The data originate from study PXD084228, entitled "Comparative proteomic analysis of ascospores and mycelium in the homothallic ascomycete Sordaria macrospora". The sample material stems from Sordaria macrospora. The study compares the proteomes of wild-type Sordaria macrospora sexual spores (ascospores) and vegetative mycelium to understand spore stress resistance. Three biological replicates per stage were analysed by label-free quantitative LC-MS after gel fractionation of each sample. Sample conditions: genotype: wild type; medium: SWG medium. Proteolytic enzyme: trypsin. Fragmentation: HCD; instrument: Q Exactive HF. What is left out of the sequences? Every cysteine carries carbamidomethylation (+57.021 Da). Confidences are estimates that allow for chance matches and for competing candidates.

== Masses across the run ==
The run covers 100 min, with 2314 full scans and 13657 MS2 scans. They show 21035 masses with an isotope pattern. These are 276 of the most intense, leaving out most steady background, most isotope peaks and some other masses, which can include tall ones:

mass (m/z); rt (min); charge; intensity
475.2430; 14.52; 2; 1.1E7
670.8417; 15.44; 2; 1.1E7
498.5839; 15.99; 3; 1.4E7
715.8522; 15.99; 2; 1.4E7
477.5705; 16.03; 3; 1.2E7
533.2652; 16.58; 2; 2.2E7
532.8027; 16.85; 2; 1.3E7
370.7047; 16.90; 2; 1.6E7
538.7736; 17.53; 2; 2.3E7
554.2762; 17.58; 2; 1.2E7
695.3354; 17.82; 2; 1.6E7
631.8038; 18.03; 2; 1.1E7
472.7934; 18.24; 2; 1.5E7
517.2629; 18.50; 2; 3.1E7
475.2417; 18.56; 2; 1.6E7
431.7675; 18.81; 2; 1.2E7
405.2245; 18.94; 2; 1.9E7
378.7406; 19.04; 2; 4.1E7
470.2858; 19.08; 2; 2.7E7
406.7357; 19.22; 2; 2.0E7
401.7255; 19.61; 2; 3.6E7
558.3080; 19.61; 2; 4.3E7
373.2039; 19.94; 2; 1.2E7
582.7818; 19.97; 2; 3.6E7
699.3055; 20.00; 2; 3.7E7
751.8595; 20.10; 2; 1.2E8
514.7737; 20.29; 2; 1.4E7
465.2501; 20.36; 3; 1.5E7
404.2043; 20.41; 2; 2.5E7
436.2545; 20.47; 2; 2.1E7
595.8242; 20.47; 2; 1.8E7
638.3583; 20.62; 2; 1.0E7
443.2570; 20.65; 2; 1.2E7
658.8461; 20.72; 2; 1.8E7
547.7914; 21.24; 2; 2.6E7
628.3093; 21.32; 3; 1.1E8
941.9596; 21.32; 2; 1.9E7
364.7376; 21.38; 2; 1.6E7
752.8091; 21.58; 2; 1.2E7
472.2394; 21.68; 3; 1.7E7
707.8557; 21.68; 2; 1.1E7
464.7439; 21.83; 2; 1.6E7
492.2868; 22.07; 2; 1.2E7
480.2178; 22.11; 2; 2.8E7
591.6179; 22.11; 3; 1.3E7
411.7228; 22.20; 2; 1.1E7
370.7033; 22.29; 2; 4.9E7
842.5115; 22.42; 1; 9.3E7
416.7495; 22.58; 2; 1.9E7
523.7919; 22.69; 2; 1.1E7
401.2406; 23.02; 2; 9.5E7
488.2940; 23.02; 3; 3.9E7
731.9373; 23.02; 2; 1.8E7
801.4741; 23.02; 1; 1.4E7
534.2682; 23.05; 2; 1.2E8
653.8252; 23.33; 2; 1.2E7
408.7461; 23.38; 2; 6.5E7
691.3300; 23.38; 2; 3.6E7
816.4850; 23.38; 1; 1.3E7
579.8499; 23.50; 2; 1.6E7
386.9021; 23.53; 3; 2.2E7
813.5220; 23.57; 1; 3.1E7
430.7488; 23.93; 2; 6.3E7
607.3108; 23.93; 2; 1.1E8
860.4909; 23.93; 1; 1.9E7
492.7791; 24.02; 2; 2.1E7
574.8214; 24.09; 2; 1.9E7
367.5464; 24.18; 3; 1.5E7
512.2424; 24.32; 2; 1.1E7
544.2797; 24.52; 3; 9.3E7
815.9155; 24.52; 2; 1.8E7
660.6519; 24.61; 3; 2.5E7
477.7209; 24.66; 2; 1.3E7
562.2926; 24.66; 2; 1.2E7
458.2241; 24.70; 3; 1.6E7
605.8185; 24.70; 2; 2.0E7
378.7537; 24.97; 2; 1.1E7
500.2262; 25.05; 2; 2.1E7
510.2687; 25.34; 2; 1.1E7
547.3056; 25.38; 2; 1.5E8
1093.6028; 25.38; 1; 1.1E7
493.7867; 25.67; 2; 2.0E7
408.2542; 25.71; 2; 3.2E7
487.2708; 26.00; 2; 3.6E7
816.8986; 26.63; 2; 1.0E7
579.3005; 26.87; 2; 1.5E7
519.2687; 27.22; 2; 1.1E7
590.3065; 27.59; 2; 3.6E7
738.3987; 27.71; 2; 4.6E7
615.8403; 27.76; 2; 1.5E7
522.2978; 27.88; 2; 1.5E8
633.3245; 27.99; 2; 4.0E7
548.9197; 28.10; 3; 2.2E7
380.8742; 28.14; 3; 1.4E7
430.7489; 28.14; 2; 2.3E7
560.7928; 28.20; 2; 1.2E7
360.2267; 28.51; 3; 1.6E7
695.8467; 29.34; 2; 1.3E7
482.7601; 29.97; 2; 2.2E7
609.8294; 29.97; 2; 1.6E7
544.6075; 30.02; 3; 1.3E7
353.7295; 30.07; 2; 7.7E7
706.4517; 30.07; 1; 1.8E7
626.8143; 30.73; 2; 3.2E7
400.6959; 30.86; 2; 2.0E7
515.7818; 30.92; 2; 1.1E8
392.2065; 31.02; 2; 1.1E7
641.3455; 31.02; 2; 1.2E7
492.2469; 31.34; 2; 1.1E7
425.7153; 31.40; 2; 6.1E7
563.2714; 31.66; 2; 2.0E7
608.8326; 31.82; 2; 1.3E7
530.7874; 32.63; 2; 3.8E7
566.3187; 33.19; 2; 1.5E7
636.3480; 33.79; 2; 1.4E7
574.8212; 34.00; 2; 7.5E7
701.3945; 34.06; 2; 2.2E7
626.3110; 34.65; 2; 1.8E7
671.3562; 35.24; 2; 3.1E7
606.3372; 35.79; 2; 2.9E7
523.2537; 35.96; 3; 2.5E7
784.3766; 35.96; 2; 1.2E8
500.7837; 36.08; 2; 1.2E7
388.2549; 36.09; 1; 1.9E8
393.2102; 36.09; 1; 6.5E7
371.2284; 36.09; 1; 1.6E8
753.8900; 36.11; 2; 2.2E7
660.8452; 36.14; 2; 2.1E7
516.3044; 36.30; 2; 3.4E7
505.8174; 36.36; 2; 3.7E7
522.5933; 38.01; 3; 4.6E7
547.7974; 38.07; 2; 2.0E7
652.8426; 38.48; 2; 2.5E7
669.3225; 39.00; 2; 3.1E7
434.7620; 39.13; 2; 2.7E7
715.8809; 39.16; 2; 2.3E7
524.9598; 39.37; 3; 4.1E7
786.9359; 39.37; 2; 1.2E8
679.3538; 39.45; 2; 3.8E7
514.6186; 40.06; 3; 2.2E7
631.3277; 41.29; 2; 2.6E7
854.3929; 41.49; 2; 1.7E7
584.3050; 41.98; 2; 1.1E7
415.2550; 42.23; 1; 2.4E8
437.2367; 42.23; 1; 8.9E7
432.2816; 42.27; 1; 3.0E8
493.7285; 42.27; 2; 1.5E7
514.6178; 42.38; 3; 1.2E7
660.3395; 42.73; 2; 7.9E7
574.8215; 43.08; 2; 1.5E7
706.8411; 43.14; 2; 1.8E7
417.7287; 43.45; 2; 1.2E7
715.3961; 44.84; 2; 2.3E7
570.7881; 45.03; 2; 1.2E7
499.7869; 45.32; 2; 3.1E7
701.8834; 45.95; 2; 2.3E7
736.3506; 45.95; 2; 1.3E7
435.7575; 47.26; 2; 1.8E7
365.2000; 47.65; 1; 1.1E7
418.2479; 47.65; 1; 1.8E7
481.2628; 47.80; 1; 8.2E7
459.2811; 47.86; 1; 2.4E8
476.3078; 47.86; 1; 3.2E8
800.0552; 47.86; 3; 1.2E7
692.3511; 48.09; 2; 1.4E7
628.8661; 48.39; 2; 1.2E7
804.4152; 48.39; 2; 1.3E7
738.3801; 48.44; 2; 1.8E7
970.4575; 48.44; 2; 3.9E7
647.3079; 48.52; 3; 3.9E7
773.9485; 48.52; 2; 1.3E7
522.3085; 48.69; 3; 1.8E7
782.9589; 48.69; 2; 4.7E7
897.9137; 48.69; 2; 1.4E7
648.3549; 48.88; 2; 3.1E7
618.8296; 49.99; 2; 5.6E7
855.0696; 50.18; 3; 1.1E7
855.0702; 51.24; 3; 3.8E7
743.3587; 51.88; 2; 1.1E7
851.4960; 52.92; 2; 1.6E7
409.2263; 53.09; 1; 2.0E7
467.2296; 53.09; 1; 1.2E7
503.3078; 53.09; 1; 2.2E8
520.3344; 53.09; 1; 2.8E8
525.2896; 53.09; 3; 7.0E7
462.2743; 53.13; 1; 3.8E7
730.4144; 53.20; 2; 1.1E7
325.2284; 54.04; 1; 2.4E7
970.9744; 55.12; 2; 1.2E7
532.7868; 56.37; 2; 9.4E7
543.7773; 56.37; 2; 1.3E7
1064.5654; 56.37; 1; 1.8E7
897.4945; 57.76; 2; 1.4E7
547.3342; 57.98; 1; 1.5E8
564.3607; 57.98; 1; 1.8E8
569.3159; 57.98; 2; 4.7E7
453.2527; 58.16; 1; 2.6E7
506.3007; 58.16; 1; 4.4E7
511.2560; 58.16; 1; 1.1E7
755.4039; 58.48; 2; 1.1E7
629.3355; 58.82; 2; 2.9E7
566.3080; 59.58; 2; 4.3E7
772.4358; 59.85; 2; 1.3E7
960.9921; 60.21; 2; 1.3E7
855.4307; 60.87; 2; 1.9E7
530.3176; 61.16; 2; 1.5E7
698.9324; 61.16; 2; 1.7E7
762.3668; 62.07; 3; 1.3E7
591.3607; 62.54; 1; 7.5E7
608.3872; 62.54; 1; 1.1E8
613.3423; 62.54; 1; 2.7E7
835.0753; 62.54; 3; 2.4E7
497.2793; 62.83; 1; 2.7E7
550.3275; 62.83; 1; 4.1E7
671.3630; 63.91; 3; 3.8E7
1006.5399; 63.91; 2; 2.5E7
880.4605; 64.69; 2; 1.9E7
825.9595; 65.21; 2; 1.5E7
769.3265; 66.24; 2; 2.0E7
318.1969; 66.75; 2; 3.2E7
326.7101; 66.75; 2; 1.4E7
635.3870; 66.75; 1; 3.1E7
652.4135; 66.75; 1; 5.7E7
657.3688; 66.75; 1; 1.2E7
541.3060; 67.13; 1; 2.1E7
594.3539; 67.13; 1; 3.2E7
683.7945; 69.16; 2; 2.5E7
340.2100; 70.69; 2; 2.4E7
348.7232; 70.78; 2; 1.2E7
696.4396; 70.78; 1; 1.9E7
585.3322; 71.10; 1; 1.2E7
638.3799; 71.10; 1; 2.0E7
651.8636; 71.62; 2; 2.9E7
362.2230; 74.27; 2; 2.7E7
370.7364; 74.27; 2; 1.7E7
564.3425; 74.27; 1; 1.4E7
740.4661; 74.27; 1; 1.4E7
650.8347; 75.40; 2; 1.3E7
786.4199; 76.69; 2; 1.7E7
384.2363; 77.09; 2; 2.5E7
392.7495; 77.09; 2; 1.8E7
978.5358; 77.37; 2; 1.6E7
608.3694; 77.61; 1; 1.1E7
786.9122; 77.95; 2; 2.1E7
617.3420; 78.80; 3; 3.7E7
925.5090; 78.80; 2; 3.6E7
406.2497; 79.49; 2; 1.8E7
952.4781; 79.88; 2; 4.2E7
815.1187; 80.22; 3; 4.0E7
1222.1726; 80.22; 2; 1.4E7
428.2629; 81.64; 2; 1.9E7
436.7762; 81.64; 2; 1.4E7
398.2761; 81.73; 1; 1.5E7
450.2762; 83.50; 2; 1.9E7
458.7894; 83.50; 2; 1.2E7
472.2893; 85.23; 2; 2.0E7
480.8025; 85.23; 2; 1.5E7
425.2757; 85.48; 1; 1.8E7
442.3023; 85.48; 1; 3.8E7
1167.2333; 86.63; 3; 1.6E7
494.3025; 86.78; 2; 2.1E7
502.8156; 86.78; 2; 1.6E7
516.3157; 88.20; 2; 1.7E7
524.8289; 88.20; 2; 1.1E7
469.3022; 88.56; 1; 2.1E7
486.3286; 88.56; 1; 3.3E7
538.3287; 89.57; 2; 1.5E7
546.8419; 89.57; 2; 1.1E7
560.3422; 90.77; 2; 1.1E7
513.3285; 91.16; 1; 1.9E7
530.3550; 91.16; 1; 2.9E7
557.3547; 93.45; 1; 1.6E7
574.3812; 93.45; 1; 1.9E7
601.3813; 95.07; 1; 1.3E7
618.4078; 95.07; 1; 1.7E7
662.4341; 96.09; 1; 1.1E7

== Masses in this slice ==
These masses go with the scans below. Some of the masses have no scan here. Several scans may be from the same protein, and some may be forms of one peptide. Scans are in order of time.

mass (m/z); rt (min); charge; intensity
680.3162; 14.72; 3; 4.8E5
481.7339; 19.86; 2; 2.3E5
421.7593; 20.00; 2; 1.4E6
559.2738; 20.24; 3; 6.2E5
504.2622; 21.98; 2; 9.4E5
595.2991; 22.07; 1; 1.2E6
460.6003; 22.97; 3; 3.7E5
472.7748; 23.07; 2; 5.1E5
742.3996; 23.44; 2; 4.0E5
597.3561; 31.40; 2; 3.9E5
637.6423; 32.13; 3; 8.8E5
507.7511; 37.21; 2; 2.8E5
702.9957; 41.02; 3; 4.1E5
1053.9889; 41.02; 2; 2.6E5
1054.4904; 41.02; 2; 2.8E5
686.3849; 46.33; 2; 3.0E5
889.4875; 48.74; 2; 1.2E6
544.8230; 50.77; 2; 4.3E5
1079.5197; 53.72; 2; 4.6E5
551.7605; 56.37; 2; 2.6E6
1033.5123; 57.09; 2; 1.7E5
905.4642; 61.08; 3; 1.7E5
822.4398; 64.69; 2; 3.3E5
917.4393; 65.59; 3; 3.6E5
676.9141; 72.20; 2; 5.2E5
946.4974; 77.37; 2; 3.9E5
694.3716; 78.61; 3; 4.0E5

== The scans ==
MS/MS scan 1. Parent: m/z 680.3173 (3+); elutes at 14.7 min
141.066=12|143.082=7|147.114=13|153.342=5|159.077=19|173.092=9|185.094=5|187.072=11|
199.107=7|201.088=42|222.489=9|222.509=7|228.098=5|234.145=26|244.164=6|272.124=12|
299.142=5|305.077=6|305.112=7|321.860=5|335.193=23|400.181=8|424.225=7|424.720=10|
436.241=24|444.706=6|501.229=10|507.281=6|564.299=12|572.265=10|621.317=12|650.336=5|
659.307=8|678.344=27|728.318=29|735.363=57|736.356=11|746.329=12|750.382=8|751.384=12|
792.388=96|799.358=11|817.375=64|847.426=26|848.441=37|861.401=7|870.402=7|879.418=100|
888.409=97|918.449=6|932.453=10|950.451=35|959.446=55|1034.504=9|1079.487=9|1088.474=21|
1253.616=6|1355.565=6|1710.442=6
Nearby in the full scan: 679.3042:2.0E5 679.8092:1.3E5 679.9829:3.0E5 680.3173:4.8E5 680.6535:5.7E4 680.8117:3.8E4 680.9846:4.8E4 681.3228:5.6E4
ID: KADADASSAAAEASGGGGGATTSK isolated at M+1 [99%]
Protein: Uncharacterized protein (SMACR_01642, A0A8S9A276)
Matched peaks: y1 147.114, y2 234.145, y3 335.193, y4 436.241, y5 507.281, y6 564.299, y7 621.317, y8 678.344, y9 735.363, y10 792.388, y11 879.418, y12 950.451, y13 1079.487, b5 501.229, b6 572.265, b7 659.307, b8 746.329, b9 817.375, b10 888.409, b10 2+ 444.706, b11 959.446, b12 1088.474, y11-H2O 861.401, y12-H2O 932.453, b4-NH3 2+ 185.094, b8-H2O 728.318, b9-H2O 799.358, b9-H2O 2+ 400.181, b10-H2O 870.402, int AS-H2O 141.066, int AA 143.082, int AS 159.077, int AT 173.092, int AD 187.072, int AE 201.088, int AAE 272.124

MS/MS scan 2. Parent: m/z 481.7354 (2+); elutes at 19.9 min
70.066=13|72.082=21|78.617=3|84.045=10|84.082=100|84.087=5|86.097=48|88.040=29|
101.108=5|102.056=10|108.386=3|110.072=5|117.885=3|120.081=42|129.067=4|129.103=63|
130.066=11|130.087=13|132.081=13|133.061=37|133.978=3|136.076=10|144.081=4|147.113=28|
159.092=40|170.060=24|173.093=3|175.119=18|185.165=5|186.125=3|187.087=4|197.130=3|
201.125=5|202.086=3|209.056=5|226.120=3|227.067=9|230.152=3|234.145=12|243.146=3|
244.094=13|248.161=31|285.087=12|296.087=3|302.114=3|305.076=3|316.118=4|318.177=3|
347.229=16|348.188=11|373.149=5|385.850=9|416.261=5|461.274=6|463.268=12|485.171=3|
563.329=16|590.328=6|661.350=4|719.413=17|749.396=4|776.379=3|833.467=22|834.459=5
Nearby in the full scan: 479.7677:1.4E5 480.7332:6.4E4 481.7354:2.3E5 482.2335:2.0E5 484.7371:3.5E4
ID: WDAEINSK [99%]
Protein: glycine--tRNA ligase (SMACR_08842, A0A8S8ZGD1)
Matched peaks: y1 147.113, y2 234.145, y3 348.188, y4 461.274, y6 661.350, y7 776.379, b2 302.114, b3 373.149, y1-H2O 129.103, y1-NH3 130.087, immonium E-H2O 84.045, immonium K-NH3 84.082, immonium L/I 86.097, immonium D 88.040, immonium K 101.108, immonium E 102.056, immonium W 159.092

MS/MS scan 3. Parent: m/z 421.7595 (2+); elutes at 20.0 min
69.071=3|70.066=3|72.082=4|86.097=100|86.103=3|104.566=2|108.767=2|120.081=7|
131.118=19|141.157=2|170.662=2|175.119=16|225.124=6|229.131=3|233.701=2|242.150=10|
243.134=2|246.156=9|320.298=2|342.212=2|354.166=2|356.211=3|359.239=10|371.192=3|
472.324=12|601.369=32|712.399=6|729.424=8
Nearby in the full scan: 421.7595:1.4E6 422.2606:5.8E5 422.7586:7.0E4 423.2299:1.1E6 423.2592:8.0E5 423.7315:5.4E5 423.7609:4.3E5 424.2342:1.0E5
ID: IQEIIAR [99%]
Protein: Coatomer subunit delta (SMACR_01924, A0A8S8ZHH7)
Matched peaks: y1 175.119, y2 246.156, y3 359.239, y4 472.324, y5 601.369, y6 729.424, b2 242.150, b3 371.192, y2-NH3 229.131, y3-NH3 342.212, y6-NH3 712.399, y6-H2O 2+ 356.211, b2-NH3 225.124, b3-NH3 354.166, int EI 243.134, immonium L/I 86.097

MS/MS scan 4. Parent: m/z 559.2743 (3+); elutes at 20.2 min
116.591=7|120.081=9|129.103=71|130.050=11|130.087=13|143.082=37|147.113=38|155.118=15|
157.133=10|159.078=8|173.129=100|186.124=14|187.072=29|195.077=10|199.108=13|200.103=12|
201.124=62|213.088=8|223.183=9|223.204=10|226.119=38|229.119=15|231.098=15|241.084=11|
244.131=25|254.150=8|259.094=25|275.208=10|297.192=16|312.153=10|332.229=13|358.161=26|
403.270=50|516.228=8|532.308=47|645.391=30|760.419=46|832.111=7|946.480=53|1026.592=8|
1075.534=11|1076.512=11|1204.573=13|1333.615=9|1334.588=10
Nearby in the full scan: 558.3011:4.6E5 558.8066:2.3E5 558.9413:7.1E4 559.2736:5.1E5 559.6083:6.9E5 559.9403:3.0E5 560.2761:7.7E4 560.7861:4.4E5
ID: AATVEEEGEDLEAGKK [99%]
Protein: Uncharacterized protein (SMACR_01642, A0A8S9A276)
Matched peaks: y1 147.113, y2 275.208, y3 332.229, y4 403.270, y5 532.308, y6 645.391, y7 760.419, y9 946.480, y10 1075.534, y11 1204.573, y12 1333.615, b2 143.082, b3 244.131, y1-H2O 129.103, y1-NH3 130.087, b3-H2O 226.119, int EG-CO 159.078, int TV-CO 173.129, int GK 186.124, int EG 187.072, int TV 201.124, int VE 229.119, int EE-CO 231.098, int EE-H2O 241.084, int EE 259.094, int VEE 358.161

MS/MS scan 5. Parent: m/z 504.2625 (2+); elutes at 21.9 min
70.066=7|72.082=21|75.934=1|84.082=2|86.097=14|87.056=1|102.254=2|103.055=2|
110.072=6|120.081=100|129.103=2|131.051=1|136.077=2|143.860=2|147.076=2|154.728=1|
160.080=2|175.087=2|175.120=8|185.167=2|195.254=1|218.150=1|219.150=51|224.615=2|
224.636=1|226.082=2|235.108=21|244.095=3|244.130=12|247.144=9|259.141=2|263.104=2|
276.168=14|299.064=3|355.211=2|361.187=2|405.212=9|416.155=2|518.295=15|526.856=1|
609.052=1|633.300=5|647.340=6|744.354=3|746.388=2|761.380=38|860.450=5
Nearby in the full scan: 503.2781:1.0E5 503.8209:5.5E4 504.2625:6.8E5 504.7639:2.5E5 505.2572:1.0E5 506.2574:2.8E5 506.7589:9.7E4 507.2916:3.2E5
ID: FVNELETR [99%]
Protein: Fumarate reductase (SMACR_07424, A0A8S8ZMB7)
Matched peaks: y1 175.120, y2 276.168, y3 405.212, y4 518.295, y5 647.340, y6 761.380, y7 860.450, b2 247.144, b3 361.187, y2-NH3 259.141, y6-NH3 744.354, a2 219.150, int NE-H2O 226.082, int NE 244.095, immonium V 72.082, immonium L/I 86.097, immonium N 87.056, immonium F 120.081

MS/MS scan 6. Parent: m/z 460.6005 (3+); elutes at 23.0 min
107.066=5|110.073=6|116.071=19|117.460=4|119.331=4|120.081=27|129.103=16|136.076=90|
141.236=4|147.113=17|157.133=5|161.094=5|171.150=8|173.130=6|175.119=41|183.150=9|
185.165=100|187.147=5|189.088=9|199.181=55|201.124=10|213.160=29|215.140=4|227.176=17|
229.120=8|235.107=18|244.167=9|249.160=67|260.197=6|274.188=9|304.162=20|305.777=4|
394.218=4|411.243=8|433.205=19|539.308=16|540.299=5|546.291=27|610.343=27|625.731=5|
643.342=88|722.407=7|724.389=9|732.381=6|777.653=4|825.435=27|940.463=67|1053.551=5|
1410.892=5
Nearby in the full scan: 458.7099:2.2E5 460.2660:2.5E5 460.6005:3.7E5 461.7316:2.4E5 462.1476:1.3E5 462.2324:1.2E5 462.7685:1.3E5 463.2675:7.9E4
ID: VIIIDTNAQHVR isolated at M+1 [99%]
Protein: Mitochondrial import inner membrane translocase subunit TIM50 (SMACR_00507, A0A8S9A2R7)
Matched peaks: y1 175.119, y2 274.188, y3 411.243, y4 539.308, y5 610.343, y6 724.389, y7 825.435, y8 940.463, y9 1053.551, b2 213.160, y3-NH3 394.218, a2 185.165, immonium H 110.073

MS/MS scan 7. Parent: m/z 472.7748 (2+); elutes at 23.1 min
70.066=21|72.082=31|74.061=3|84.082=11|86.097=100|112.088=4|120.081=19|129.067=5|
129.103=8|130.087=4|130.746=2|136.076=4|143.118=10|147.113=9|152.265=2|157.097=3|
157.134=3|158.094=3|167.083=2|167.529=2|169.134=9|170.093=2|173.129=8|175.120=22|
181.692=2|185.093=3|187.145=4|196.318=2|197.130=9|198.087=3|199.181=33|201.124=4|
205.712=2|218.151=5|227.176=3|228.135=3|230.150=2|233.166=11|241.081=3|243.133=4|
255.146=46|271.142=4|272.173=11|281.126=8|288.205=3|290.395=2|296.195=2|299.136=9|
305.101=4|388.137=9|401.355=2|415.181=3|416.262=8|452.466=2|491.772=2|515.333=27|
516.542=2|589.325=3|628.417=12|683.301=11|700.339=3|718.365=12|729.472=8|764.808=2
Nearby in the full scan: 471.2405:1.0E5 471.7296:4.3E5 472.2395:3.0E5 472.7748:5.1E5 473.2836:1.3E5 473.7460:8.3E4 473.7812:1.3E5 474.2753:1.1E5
ID: unknown

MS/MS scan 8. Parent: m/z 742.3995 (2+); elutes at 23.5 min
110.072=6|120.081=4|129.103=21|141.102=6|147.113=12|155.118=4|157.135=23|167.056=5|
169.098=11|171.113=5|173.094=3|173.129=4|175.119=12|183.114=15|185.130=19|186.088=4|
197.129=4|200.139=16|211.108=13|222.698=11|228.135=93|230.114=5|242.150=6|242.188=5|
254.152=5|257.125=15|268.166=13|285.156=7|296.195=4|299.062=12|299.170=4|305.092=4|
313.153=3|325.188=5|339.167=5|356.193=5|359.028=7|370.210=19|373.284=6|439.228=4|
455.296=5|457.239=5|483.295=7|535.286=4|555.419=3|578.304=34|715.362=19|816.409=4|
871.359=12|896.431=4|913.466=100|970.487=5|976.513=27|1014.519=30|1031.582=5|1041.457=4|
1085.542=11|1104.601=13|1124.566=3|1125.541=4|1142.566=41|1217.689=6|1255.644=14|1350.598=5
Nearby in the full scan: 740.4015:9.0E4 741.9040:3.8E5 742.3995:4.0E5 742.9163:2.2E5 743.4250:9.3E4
ID: LNLGATPTHGAQFR isolated at M+1 [99%]
Protein: Coatomer subunit delta (SMACR_01924, A0A8S8ZHH7)
Matched peaks: y1 175.119, y5 578.304, y6 715.362, y7 816.409, y8 913.466, y8 2+ 457.239, y9 1014.519, y10 1085.542, y11 1142.566, y12 1255.644, b2 228.135, y8-NH3 896.431, y11-H2O 1124.566, y11-NH3 1125.541, b2-NH3 211.108, a2 200.139, int LG 171.113, int GAT 230.114, int LGA 242.150, int GAQ 257.125, int NLG 285.156, int NLGA 356.193, immonium H 110.072, immonium F 120.081

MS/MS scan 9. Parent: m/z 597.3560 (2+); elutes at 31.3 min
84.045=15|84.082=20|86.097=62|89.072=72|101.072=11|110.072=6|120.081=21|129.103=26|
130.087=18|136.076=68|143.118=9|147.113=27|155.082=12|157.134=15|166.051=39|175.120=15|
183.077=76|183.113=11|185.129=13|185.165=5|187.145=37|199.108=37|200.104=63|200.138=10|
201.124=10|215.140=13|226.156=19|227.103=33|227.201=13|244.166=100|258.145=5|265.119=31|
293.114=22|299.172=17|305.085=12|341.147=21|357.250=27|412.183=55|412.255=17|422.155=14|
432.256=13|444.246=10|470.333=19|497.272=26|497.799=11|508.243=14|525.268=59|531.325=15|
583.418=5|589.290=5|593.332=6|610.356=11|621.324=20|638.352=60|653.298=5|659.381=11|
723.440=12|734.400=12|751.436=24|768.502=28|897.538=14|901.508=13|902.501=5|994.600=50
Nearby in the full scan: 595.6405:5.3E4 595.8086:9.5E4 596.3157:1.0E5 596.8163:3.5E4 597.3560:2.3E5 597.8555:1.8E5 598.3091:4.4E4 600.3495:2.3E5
ID: AQPENAIILPK [90%]
Protein: Mitochondrial import inner membrane translocase subunit TIM50 (SMACR_00507, A0A8S9A2R7)
Matched peaks: y1 147.113, y2 244.166, y3 357.250, y4 470.333, y5 583.418, y7 768.502, y8 897.538, y9 994.600, y9 2+ 497.799, b2 200.104, y1-H2O 129.103, y1-NH3 130.087, y2-H2O 226.156, b2-NH3 183.077, int NAI 299.172, int PEN 341.147, int PENA 412.183, int NAII 412.255, int PENAI 525.268, int PENAII 638.352, immonium E-H2O 84.045, immonium K-NH3 84.082, immonium L/I 86.097, immonium Q 101.072

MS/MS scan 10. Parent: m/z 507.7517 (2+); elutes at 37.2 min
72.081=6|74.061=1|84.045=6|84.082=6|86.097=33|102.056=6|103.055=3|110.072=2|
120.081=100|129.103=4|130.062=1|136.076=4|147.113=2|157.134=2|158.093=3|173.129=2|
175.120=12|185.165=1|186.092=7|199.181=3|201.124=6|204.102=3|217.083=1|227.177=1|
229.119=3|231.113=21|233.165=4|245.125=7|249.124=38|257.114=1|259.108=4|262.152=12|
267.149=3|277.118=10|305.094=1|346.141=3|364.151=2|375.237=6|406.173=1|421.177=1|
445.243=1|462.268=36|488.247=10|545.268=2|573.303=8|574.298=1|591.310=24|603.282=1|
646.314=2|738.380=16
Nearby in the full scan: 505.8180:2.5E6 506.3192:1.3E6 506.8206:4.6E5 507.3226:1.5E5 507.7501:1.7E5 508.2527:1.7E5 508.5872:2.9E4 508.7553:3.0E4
ID: EFFESLSR [99%]
Protein: Dynein light intermediate chain (SMACR_06004, A0A8S8ZEQ0)
Matched peaks: y1 175.120, y2 262.152, y3 375.237, y4 462.268, y5 591.310, y6 738.380, b2 277.118, y1-NH3 158.093, y2-NH3 245.125, y4-NH3 445.243, y5-H2O 573.303, b2-H2O 259.108, b3-H2O 406.173, a1 102.056, a2 249.124, int SL-CO 173.129, int SL 201.124, int ES 217.083, int FES-H2O 346.141, int FES 364.151, immonium E-H2O 84.045, immonium L/I 86.097, immonium F 120.081

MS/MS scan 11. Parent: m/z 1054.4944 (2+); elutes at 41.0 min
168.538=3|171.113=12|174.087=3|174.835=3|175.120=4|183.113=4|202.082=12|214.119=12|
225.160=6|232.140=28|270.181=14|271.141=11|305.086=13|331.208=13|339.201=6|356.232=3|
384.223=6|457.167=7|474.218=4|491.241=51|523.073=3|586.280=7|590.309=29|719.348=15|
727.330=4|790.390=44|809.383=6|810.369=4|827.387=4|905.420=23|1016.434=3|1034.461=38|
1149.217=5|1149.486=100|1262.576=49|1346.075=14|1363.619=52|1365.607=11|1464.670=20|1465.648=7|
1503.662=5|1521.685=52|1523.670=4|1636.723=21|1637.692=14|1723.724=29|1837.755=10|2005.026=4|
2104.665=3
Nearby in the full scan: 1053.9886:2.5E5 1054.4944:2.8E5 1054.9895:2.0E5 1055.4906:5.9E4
ID: LGVNSDGTTIDEDAEVCVGR isolated at M+1 [99%]
Protein: Fumarate reductase (SMACR_07424, A0A8S8ZMB7)
Matched peaks: y1 175.120, y2 232.140, y3 331.208, y4 491.241, y5 590.309, y6 719.348, y7 790.390, y8 905.420, y9 1034.461, y10 1149.486, y11 1262.576, y12 1363.619, y13 1464.670, y14 1521.685, y15 1636.723, y16 1723.724, b2 171.113, b3 270.181, b4 384.223, b6 586.280, y4-NH3 474.218, y9-H2O 1016.434, y14-H2O 1503.662, b8-NH3 727.330, b9-H2O 827.387, a4 356.232, int NS-CO 174.087, int NS 202.082, int VN 214.119, int GVN 271.141

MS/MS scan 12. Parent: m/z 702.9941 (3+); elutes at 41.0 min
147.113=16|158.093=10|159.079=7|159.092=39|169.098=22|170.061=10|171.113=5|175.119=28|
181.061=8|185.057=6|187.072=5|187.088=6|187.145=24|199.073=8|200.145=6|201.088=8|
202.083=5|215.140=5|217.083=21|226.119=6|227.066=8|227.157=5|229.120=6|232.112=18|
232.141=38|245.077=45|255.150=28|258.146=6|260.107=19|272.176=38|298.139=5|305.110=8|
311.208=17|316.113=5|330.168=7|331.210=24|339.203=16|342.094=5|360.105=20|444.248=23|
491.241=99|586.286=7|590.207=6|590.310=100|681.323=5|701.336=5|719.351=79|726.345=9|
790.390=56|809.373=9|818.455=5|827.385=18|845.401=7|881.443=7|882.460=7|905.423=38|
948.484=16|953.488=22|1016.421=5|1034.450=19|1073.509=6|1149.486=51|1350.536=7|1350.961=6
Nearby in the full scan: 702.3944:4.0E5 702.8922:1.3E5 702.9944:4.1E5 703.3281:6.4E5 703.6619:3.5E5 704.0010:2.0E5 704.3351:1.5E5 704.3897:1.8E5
ID: LGVNSDGTTIDEDAEVCVGR [99%]
Protein: Fumarate reductase (SMACR_07424, A0A8S8ZMB7)
Matched peaks: y1 175.119, y2 232.141, y3 331.210, y4 491.241, y5 590.310, y6 719.351, y7 790.390, y8 905.423, y9 1034.450, y10 1149.486, b2 171.113, b6 586.286, b9 845.401, b11 1073.509, y1-NH3 158.093, y6-H2O 701.336, b8-H2O 726.345, b9-H2O 827.385, int GT 159.079, int DA 187.072, int TI-CO 187.145, int AE 201.088, int NS 202.083, int TI 215.140, int DE-CO 217.083, int DE-H2O 227.066, int ID 229.120, int VC-CO 232.112, int DE 245.077, int VC 260.107, int EDA 316.113, int TID 330.168, int DED-H2O 342.094, int DED 360.105

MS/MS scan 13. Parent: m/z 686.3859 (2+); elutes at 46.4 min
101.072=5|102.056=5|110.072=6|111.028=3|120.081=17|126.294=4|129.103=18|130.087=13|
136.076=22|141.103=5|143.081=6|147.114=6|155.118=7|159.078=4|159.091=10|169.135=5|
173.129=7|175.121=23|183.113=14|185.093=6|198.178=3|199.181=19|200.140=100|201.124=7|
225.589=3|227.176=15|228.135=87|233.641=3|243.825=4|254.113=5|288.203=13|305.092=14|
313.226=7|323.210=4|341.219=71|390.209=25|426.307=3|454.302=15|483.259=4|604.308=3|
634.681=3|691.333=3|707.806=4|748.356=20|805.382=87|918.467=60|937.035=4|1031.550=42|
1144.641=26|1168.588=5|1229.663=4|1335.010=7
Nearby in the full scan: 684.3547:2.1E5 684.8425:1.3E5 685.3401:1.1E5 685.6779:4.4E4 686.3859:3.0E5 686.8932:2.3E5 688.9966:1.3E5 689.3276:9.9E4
ID: NILLLGGSVDSQR [99%]
Protein: Dynein light intermediate chain (SMACR_06004, A0A8S8ZEQ0)
Matched peaks: y1 175.121, y3 390.209, y5 604.308, y6 691.333, y7 748.356, y8 805.382, y9 918.467, y10 1031.550, y11 1144.641, b2 228.135, b3 341.219, b4 454.302, b3-H2O 323.210, a2 200.140, a3 313.226, a4 426.307, int IL-CO 199.181, int IL 227.176, immonium Q 101.072

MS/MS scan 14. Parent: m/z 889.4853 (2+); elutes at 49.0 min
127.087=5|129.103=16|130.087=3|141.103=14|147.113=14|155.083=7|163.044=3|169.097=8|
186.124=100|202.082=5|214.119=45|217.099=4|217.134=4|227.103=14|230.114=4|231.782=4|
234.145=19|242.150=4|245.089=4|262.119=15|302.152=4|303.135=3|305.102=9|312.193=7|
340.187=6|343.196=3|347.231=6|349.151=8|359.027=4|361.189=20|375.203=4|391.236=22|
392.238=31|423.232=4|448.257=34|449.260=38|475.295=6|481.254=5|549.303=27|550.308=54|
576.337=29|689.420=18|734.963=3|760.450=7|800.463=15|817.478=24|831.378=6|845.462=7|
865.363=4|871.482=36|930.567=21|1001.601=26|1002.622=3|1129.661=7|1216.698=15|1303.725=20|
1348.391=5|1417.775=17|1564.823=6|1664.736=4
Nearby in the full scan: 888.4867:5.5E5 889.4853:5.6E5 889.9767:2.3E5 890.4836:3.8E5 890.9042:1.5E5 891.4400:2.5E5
ID: NVFNSSQAIQLTQISK [90%]
Protein: Coatomer subunit delta (SMACR_01924, A0A8S8ZHH7)
Matched peaks: y1 147.113, y2 234.145, y3 347.231, y4 475.295, y5 576.337, y6 689.420, y7 817.478, y8 930.567, y9 1001.601, y10 1129.661, y11 1216.698, y12 1303.725, y13 1417.775, y14 1564.823, b2 214.119, b3 361.189, y1-H2O 129.103, y1-NH3 130.087, y7-NH3 800.463, a2 186.124, int NS 202.082, int TQ 230.114, int IQ 242.150, int FN 262.119, int FNS 349.151

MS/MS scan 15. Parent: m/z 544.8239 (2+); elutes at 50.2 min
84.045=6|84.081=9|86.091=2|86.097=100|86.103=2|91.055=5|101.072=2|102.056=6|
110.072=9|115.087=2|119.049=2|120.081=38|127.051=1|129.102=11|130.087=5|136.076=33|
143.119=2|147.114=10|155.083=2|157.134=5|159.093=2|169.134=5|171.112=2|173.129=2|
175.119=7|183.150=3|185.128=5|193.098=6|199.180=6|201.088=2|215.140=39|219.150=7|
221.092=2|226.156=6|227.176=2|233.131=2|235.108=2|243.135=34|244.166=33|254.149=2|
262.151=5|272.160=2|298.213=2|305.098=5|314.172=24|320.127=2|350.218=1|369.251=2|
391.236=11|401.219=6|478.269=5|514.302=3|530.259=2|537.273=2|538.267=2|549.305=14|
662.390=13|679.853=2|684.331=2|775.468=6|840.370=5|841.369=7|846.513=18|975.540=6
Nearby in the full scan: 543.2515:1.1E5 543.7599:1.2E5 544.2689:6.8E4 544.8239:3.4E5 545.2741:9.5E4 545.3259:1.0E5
ID: IEALLASFPK [99%]
Protein: Coatomer subunit delta (SMACR_01924, A0A8S8ZHH7)
Matched peaks: y1 147.114, y2 244.166, y3 391.236, y4 478.269, y5 549.305, y6 662.390, y7 775.468, y8 846.513, b2 243.135, b3 314.172, y1-H2O 129.102, y1-NH3 130.087, y2-H2O 226.156, a2 215.140, int AL-CO 157.134, int AL 185.128, int LL-CO 199.180, int EA 201.088, int LL 227.176, int SF 235.108, int LAS-H2O 254.149, int LAS 272.160, int ALL 298.213, int ALLA 369.251, immonium E-H2O 84.045, immonium K-NH3 84.081, immonium L/I 86.097, immonium E 102.056, immonium F 120.081

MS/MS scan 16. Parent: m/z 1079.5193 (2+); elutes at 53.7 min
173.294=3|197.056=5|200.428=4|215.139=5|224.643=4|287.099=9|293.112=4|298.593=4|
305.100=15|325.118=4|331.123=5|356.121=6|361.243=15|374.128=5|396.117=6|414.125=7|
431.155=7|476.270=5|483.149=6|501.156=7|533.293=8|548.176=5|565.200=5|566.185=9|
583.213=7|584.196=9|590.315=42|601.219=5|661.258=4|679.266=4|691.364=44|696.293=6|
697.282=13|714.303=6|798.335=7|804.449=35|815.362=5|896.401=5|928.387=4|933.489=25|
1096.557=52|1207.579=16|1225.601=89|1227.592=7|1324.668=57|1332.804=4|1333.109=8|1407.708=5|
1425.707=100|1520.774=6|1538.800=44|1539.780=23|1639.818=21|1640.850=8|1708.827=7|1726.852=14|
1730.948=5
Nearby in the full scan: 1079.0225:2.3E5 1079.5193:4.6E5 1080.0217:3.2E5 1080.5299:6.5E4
ID: GSDGNSTLTVEYELTGGDTLK isolated at M+1 [99%]
Protein: Coatomer subunit delta (SMACR_01924, A0A8S8ZHH7)
Matched peaks: y3 361.243, y4 476.270, y5 533.293, y6 590.315, y7 691.364, y8 804.449, y9 933.489, y10 1096.557, y11 1225.601, y12 1324.668, y13 1425.707, y14 1538.800, y15 1639.818, y16 1726.852, b5 431.155, y11-H2O 1207.579, y13-H2O 1407.708, y14-H2O 1520.774, b5-NH3 414.125, b6-NH3 501.156, b7-H2O 601.219, b8-H2O 714.303, b9-H2O 815.362, int TL 215.139, int DGN 287.099, int EY 293.112, int TGGD 331.123

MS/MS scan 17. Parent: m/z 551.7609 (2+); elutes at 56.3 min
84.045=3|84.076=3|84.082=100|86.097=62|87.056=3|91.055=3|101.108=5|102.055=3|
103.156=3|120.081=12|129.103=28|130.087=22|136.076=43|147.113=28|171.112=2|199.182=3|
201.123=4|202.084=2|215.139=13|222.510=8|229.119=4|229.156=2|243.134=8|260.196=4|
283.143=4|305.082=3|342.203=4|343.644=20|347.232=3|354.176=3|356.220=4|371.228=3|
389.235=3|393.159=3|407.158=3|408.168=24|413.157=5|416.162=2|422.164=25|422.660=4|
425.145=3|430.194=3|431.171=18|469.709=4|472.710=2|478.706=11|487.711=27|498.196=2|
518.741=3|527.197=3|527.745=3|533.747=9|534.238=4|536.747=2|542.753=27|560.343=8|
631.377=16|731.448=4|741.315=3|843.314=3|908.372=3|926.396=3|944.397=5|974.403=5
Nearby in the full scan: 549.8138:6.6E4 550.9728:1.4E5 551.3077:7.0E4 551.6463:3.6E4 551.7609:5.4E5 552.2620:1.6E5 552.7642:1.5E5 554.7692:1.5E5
ID: not identified

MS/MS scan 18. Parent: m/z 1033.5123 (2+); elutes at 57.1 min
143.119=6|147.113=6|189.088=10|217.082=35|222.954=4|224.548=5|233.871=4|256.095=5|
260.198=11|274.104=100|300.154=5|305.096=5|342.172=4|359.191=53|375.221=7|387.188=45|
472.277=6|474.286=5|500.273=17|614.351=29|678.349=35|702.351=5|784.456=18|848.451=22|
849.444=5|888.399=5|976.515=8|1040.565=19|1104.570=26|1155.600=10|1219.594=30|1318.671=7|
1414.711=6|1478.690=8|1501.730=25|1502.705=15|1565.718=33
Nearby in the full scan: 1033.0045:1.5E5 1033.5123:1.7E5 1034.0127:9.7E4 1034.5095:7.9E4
ID: unknown

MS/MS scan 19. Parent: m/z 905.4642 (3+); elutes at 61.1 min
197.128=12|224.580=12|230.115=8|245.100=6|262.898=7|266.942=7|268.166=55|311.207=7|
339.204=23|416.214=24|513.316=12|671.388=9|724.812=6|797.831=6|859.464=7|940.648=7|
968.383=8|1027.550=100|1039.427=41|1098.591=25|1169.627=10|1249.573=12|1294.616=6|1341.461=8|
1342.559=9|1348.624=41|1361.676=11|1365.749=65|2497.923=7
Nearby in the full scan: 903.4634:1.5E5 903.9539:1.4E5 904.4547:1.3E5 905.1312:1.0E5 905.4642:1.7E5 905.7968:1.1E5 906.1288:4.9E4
ID: GDLGHETEEAPLVPVAAPAAAAELAASR isolated at M+1 [90%]
Protein: Coatomer subunit delta (SMACR_01924, A0A8S8ZHH7)
Matched peaks: y9 859.464, y11 1027.550, y12 1098.591, y13 1169.627, y15 1365.749, b9 968.383, b10 1039.427, b12 1249.573, b13 1348.624, int VP 197.128, int AAS 230.115, int PVA 268.166, int PVAA 339.204

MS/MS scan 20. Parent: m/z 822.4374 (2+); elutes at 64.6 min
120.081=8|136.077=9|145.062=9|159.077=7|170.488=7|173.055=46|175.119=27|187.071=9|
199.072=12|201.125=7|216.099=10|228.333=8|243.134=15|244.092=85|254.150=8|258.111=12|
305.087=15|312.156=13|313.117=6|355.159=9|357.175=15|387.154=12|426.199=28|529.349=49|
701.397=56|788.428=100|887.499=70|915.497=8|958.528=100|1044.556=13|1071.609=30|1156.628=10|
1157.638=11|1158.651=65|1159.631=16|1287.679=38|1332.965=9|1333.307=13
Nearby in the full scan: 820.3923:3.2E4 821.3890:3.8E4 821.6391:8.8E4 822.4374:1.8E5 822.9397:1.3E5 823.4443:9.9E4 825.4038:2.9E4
ID: DGALESLAVSGDLQLR [99%]
Protein: Coatomer subunit delta (SMACR_01924, A0A8S8ZHH7)
Matched peaks: y1 175.119, y4 529.349, y6 701.397, y7 788.428, y8 887.499, y9 958.528, y10 1071.609, y11 1158.651, y12 1287.679, b2 173.055, b3 244.092, b4 357.175, a2 145.062, a3 216.099, int SL 201.125, int LE 243.134

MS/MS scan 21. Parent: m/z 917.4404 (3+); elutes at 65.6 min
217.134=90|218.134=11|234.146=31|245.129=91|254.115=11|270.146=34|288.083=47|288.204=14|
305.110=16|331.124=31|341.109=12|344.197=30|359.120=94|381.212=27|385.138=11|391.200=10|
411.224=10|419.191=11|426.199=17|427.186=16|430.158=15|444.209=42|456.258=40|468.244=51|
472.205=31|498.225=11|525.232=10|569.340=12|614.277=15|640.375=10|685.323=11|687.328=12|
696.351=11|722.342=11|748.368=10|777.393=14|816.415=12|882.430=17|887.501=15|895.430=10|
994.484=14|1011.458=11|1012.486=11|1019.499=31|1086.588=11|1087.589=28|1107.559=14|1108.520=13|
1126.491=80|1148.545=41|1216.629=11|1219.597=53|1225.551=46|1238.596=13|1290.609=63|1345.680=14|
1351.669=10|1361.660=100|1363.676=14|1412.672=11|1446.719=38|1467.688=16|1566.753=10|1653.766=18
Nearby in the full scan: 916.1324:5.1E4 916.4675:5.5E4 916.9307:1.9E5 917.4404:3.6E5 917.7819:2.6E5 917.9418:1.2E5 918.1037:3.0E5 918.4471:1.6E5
ID: SSPFVEVDVHSVELVDEGEEVSFSK [99%]
Protein: Coatomer subunit delta (SMACR_01924, A0A8S8ZHH7)
Matched peaks: y2 234.146, y3 381.212, y4 468.244, y6 696.351, y8 882.430, y9 1011.458, y10 1126.491, y11 1225.551, y13 1467.688, y14 1566.753, y15 1653.766, b4 419.191, b13 1412.672, y20-NH3 2+ 1108.520, b3-H2O 254.115, a4 391.200, int PFV 344.197

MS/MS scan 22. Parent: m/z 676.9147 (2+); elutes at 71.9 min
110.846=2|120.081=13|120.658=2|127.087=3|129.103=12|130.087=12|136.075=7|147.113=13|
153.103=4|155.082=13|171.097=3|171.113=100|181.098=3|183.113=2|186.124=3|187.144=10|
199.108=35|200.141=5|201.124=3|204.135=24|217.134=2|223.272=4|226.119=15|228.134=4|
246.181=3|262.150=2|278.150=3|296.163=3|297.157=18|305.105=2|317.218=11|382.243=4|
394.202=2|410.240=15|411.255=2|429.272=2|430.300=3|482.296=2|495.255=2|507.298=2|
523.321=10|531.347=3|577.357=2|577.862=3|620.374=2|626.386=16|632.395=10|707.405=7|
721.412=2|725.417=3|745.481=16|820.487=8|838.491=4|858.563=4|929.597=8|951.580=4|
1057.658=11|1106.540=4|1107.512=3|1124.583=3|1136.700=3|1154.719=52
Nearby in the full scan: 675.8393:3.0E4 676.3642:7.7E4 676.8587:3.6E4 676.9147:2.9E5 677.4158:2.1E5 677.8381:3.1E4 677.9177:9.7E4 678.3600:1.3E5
ID: TPPGAAIITTLLGK [99%]
Protein: Fumarate reductase (SMACR_07424, A0A8S8ZMB7)
Matched peaks: y1 147.113, y2 204.135, y3 317.218, y4 430.300, y5 531.347, y6 632.395, y7 745.481, y8 858.563, y9 929.597, y11 1057.658, y12 1154.719, y12 2+ 577.862, y13 2+ 626.386, b2 199.108, b3 296.163, b6 495.255, b8 721.412, y1-H2O 129.103, y1-NH3 130.087, y2-H2O 186.124, y12-H2O 1136.700, b2-H2O 181.098, b3-H2O 278.150, a2 171.113, int PG-CO 127.087, int PG 155.082, int PGA 226.119, int PGAA 297.157, int PGAAI 410.240, int IITT 429.272, int PGAAII 523.321

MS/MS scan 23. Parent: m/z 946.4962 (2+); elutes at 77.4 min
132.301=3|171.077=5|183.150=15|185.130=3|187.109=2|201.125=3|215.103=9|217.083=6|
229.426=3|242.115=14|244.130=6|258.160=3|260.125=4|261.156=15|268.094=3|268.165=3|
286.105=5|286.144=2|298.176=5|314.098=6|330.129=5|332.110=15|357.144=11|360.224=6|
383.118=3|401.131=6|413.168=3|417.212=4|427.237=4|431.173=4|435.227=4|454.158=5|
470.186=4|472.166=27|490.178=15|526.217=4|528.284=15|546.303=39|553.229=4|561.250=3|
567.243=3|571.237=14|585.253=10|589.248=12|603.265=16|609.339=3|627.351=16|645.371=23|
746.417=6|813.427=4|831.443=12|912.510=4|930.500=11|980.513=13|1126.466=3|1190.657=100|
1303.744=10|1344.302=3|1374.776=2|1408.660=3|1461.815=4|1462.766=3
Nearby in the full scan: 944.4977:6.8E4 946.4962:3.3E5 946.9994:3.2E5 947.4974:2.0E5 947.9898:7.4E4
ID: VDDTSALPISFTVWVNK [99%]
Protein: Coatomer subunit delta (SMACR_01924, A0A8S8ZHH7)
Matched peaks: y2 261.156, y3 360.224, y4 546.303, y5 645.371, y6 746.417, y8 980.513, y10 1190.657, y11 1303.744, y12 1374.776, y13 1461.815, b2 215.103, b3 330.129, b4 431.173, b6 589.248, y2-NH3 244.130, b4-H2O 413.168, b6-H2O 571.237, a2 187.109, a6 561.250, int AL 185.130, int IS 201.125, int DT 217.083, int TSA-H2O 242.115, int TSA 260.125, int PIS 298.176, int DDT-H2O 314.098, int DDT 332.110, int SFTV 435.227

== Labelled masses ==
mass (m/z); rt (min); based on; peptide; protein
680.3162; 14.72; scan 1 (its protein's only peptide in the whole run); KADADASSAAAEASGGGGGATTSK isolated at M+1; Uncharacterized protein (A0A8S9A276) (rests on one peptide)
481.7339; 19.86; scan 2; WDAEINSK; glycine--tRNA ligase (A0A8S8ZGD1)
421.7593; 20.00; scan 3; IQEIIAR; Coatomer subunit delta (A0A8S8ZHH7)
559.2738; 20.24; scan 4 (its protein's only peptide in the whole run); AATVEEEGEDLEAGKK; Uncharacterized protein (A0A8S9A276) (rests on one peptide)
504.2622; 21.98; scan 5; FVNELETR; Fumarate reductase (A0A8S8ZMB7)
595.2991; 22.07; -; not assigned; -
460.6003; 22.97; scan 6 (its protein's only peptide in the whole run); VIIIDTNAQHVR isolated at M+1; Mitochondrial import inner membrane translocase subunit TIM50 (A0A8S9A2R7) (rests on one peptide)
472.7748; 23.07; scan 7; not assigned; -
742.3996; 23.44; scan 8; LNLGATPTHGAQFR isolated at M+1; Coatomer subunit delta (A0A8S8ZHH7)
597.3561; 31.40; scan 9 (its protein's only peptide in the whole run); AQPENAIILPK; Mitochondrial import inner membrane translocase subunit TIM50 (A0A8S9A2R7) (rests on one peptide)
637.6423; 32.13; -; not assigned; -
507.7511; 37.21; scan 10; EFFESLSR; Dynein light intermediate chain (A0A8S8ZEQ0)
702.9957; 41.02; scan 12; LGVNSDGTTIDEDAEVCVGR; Fumarate reductase (A0A8S8ZMB7)
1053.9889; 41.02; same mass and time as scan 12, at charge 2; LGVNSDGTTIDEDAEVCVGR; Fumarate reductase (A0A8S8ZMB7)
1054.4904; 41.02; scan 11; LGVNSDGTTIDEDAEVCVGR isolated at M+1; Fumarate reductase (A0A8S8ZMB7)
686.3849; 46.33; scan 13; NILLLGGSVDSQR; Dynein light intermediate chain (A0A8S8ZEQ0)
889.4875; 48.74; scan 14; NVFNSSQAIQLTQISK; Coatomer subunit delta (A0A8S8ZHH7)
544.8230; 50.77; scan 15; IEALLASFPK; Coatomer subunit delta (A0A8S8ZHH7)
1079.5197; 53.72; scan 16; GSDGNSTLTVEYELTGGDTLK isolated at M+1; Coatomer subunit delta (A0A8S8ZHH7)
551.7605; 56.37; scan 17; not assigned; -
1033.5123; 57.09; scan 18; not assigned; -
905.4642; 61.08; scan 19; GDLGHETEEAPLVPVAAPAAAAELAASR isolated at M+1; Coatomer subunit delta (A0A8S8ZHH7)
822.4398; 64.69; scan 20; DGALESLAVSGDLQLR; Coatomer subunit delta (A0A8S8ZHH7)
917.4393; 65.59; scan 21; SSPFVEVDVHSVELVDEGEEVSFSK; Coatomer subunit delta (A0A8S8ZHH7)
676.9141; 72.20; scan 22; TPPGAAIITTLLGK; Fumarate reductase (A0A8S8ZMB7)
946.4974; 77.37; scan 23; VDDTSALPISFTVWVNK; Coatomer subunit delta (A0A8S8ZHH7)
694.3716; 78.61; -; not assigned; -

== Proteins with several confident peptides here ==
- Scans 1 and 4: 2 peptides of Uncharacterized protein (SMACR_01642, A0A8S9A276). These scans cover residues 131-154 and 284-299 of its 439 residues.
- Scans 3, 8, 14, 15, 16, 19, 20, 21 and 23: 9 peptides of Coatomer subunit delta (SMACR_01924, A0A8S8ZHH7). These scans cover residues 29-38, 143-149, 240-267, 292-307, 318-331, 339-354, 373-410 and 477-501 of its 513 residues.
- Scans 5, 11, 12 and 22: 3 peptides of Fumarate reductase (SMACR_07424, A0A8S8ZMB7). These scans cover residues 197-210, 371-378 and 469-488 of its 567 residues.
- Scans 6 and 9: 2 peptides of Mitochondrial import inner membrane translocase subunit TIM50 (SMACR_00507, A0A8S9A2R7). These scans cover residues 348-370 of its 542 residues.
- Scans 10 and 13: 2 peptides of Dynein light intermediate chain (SMACR_06004, A0A8S8ZEQ0). These scans cover residues 47-67 of its 550 residues.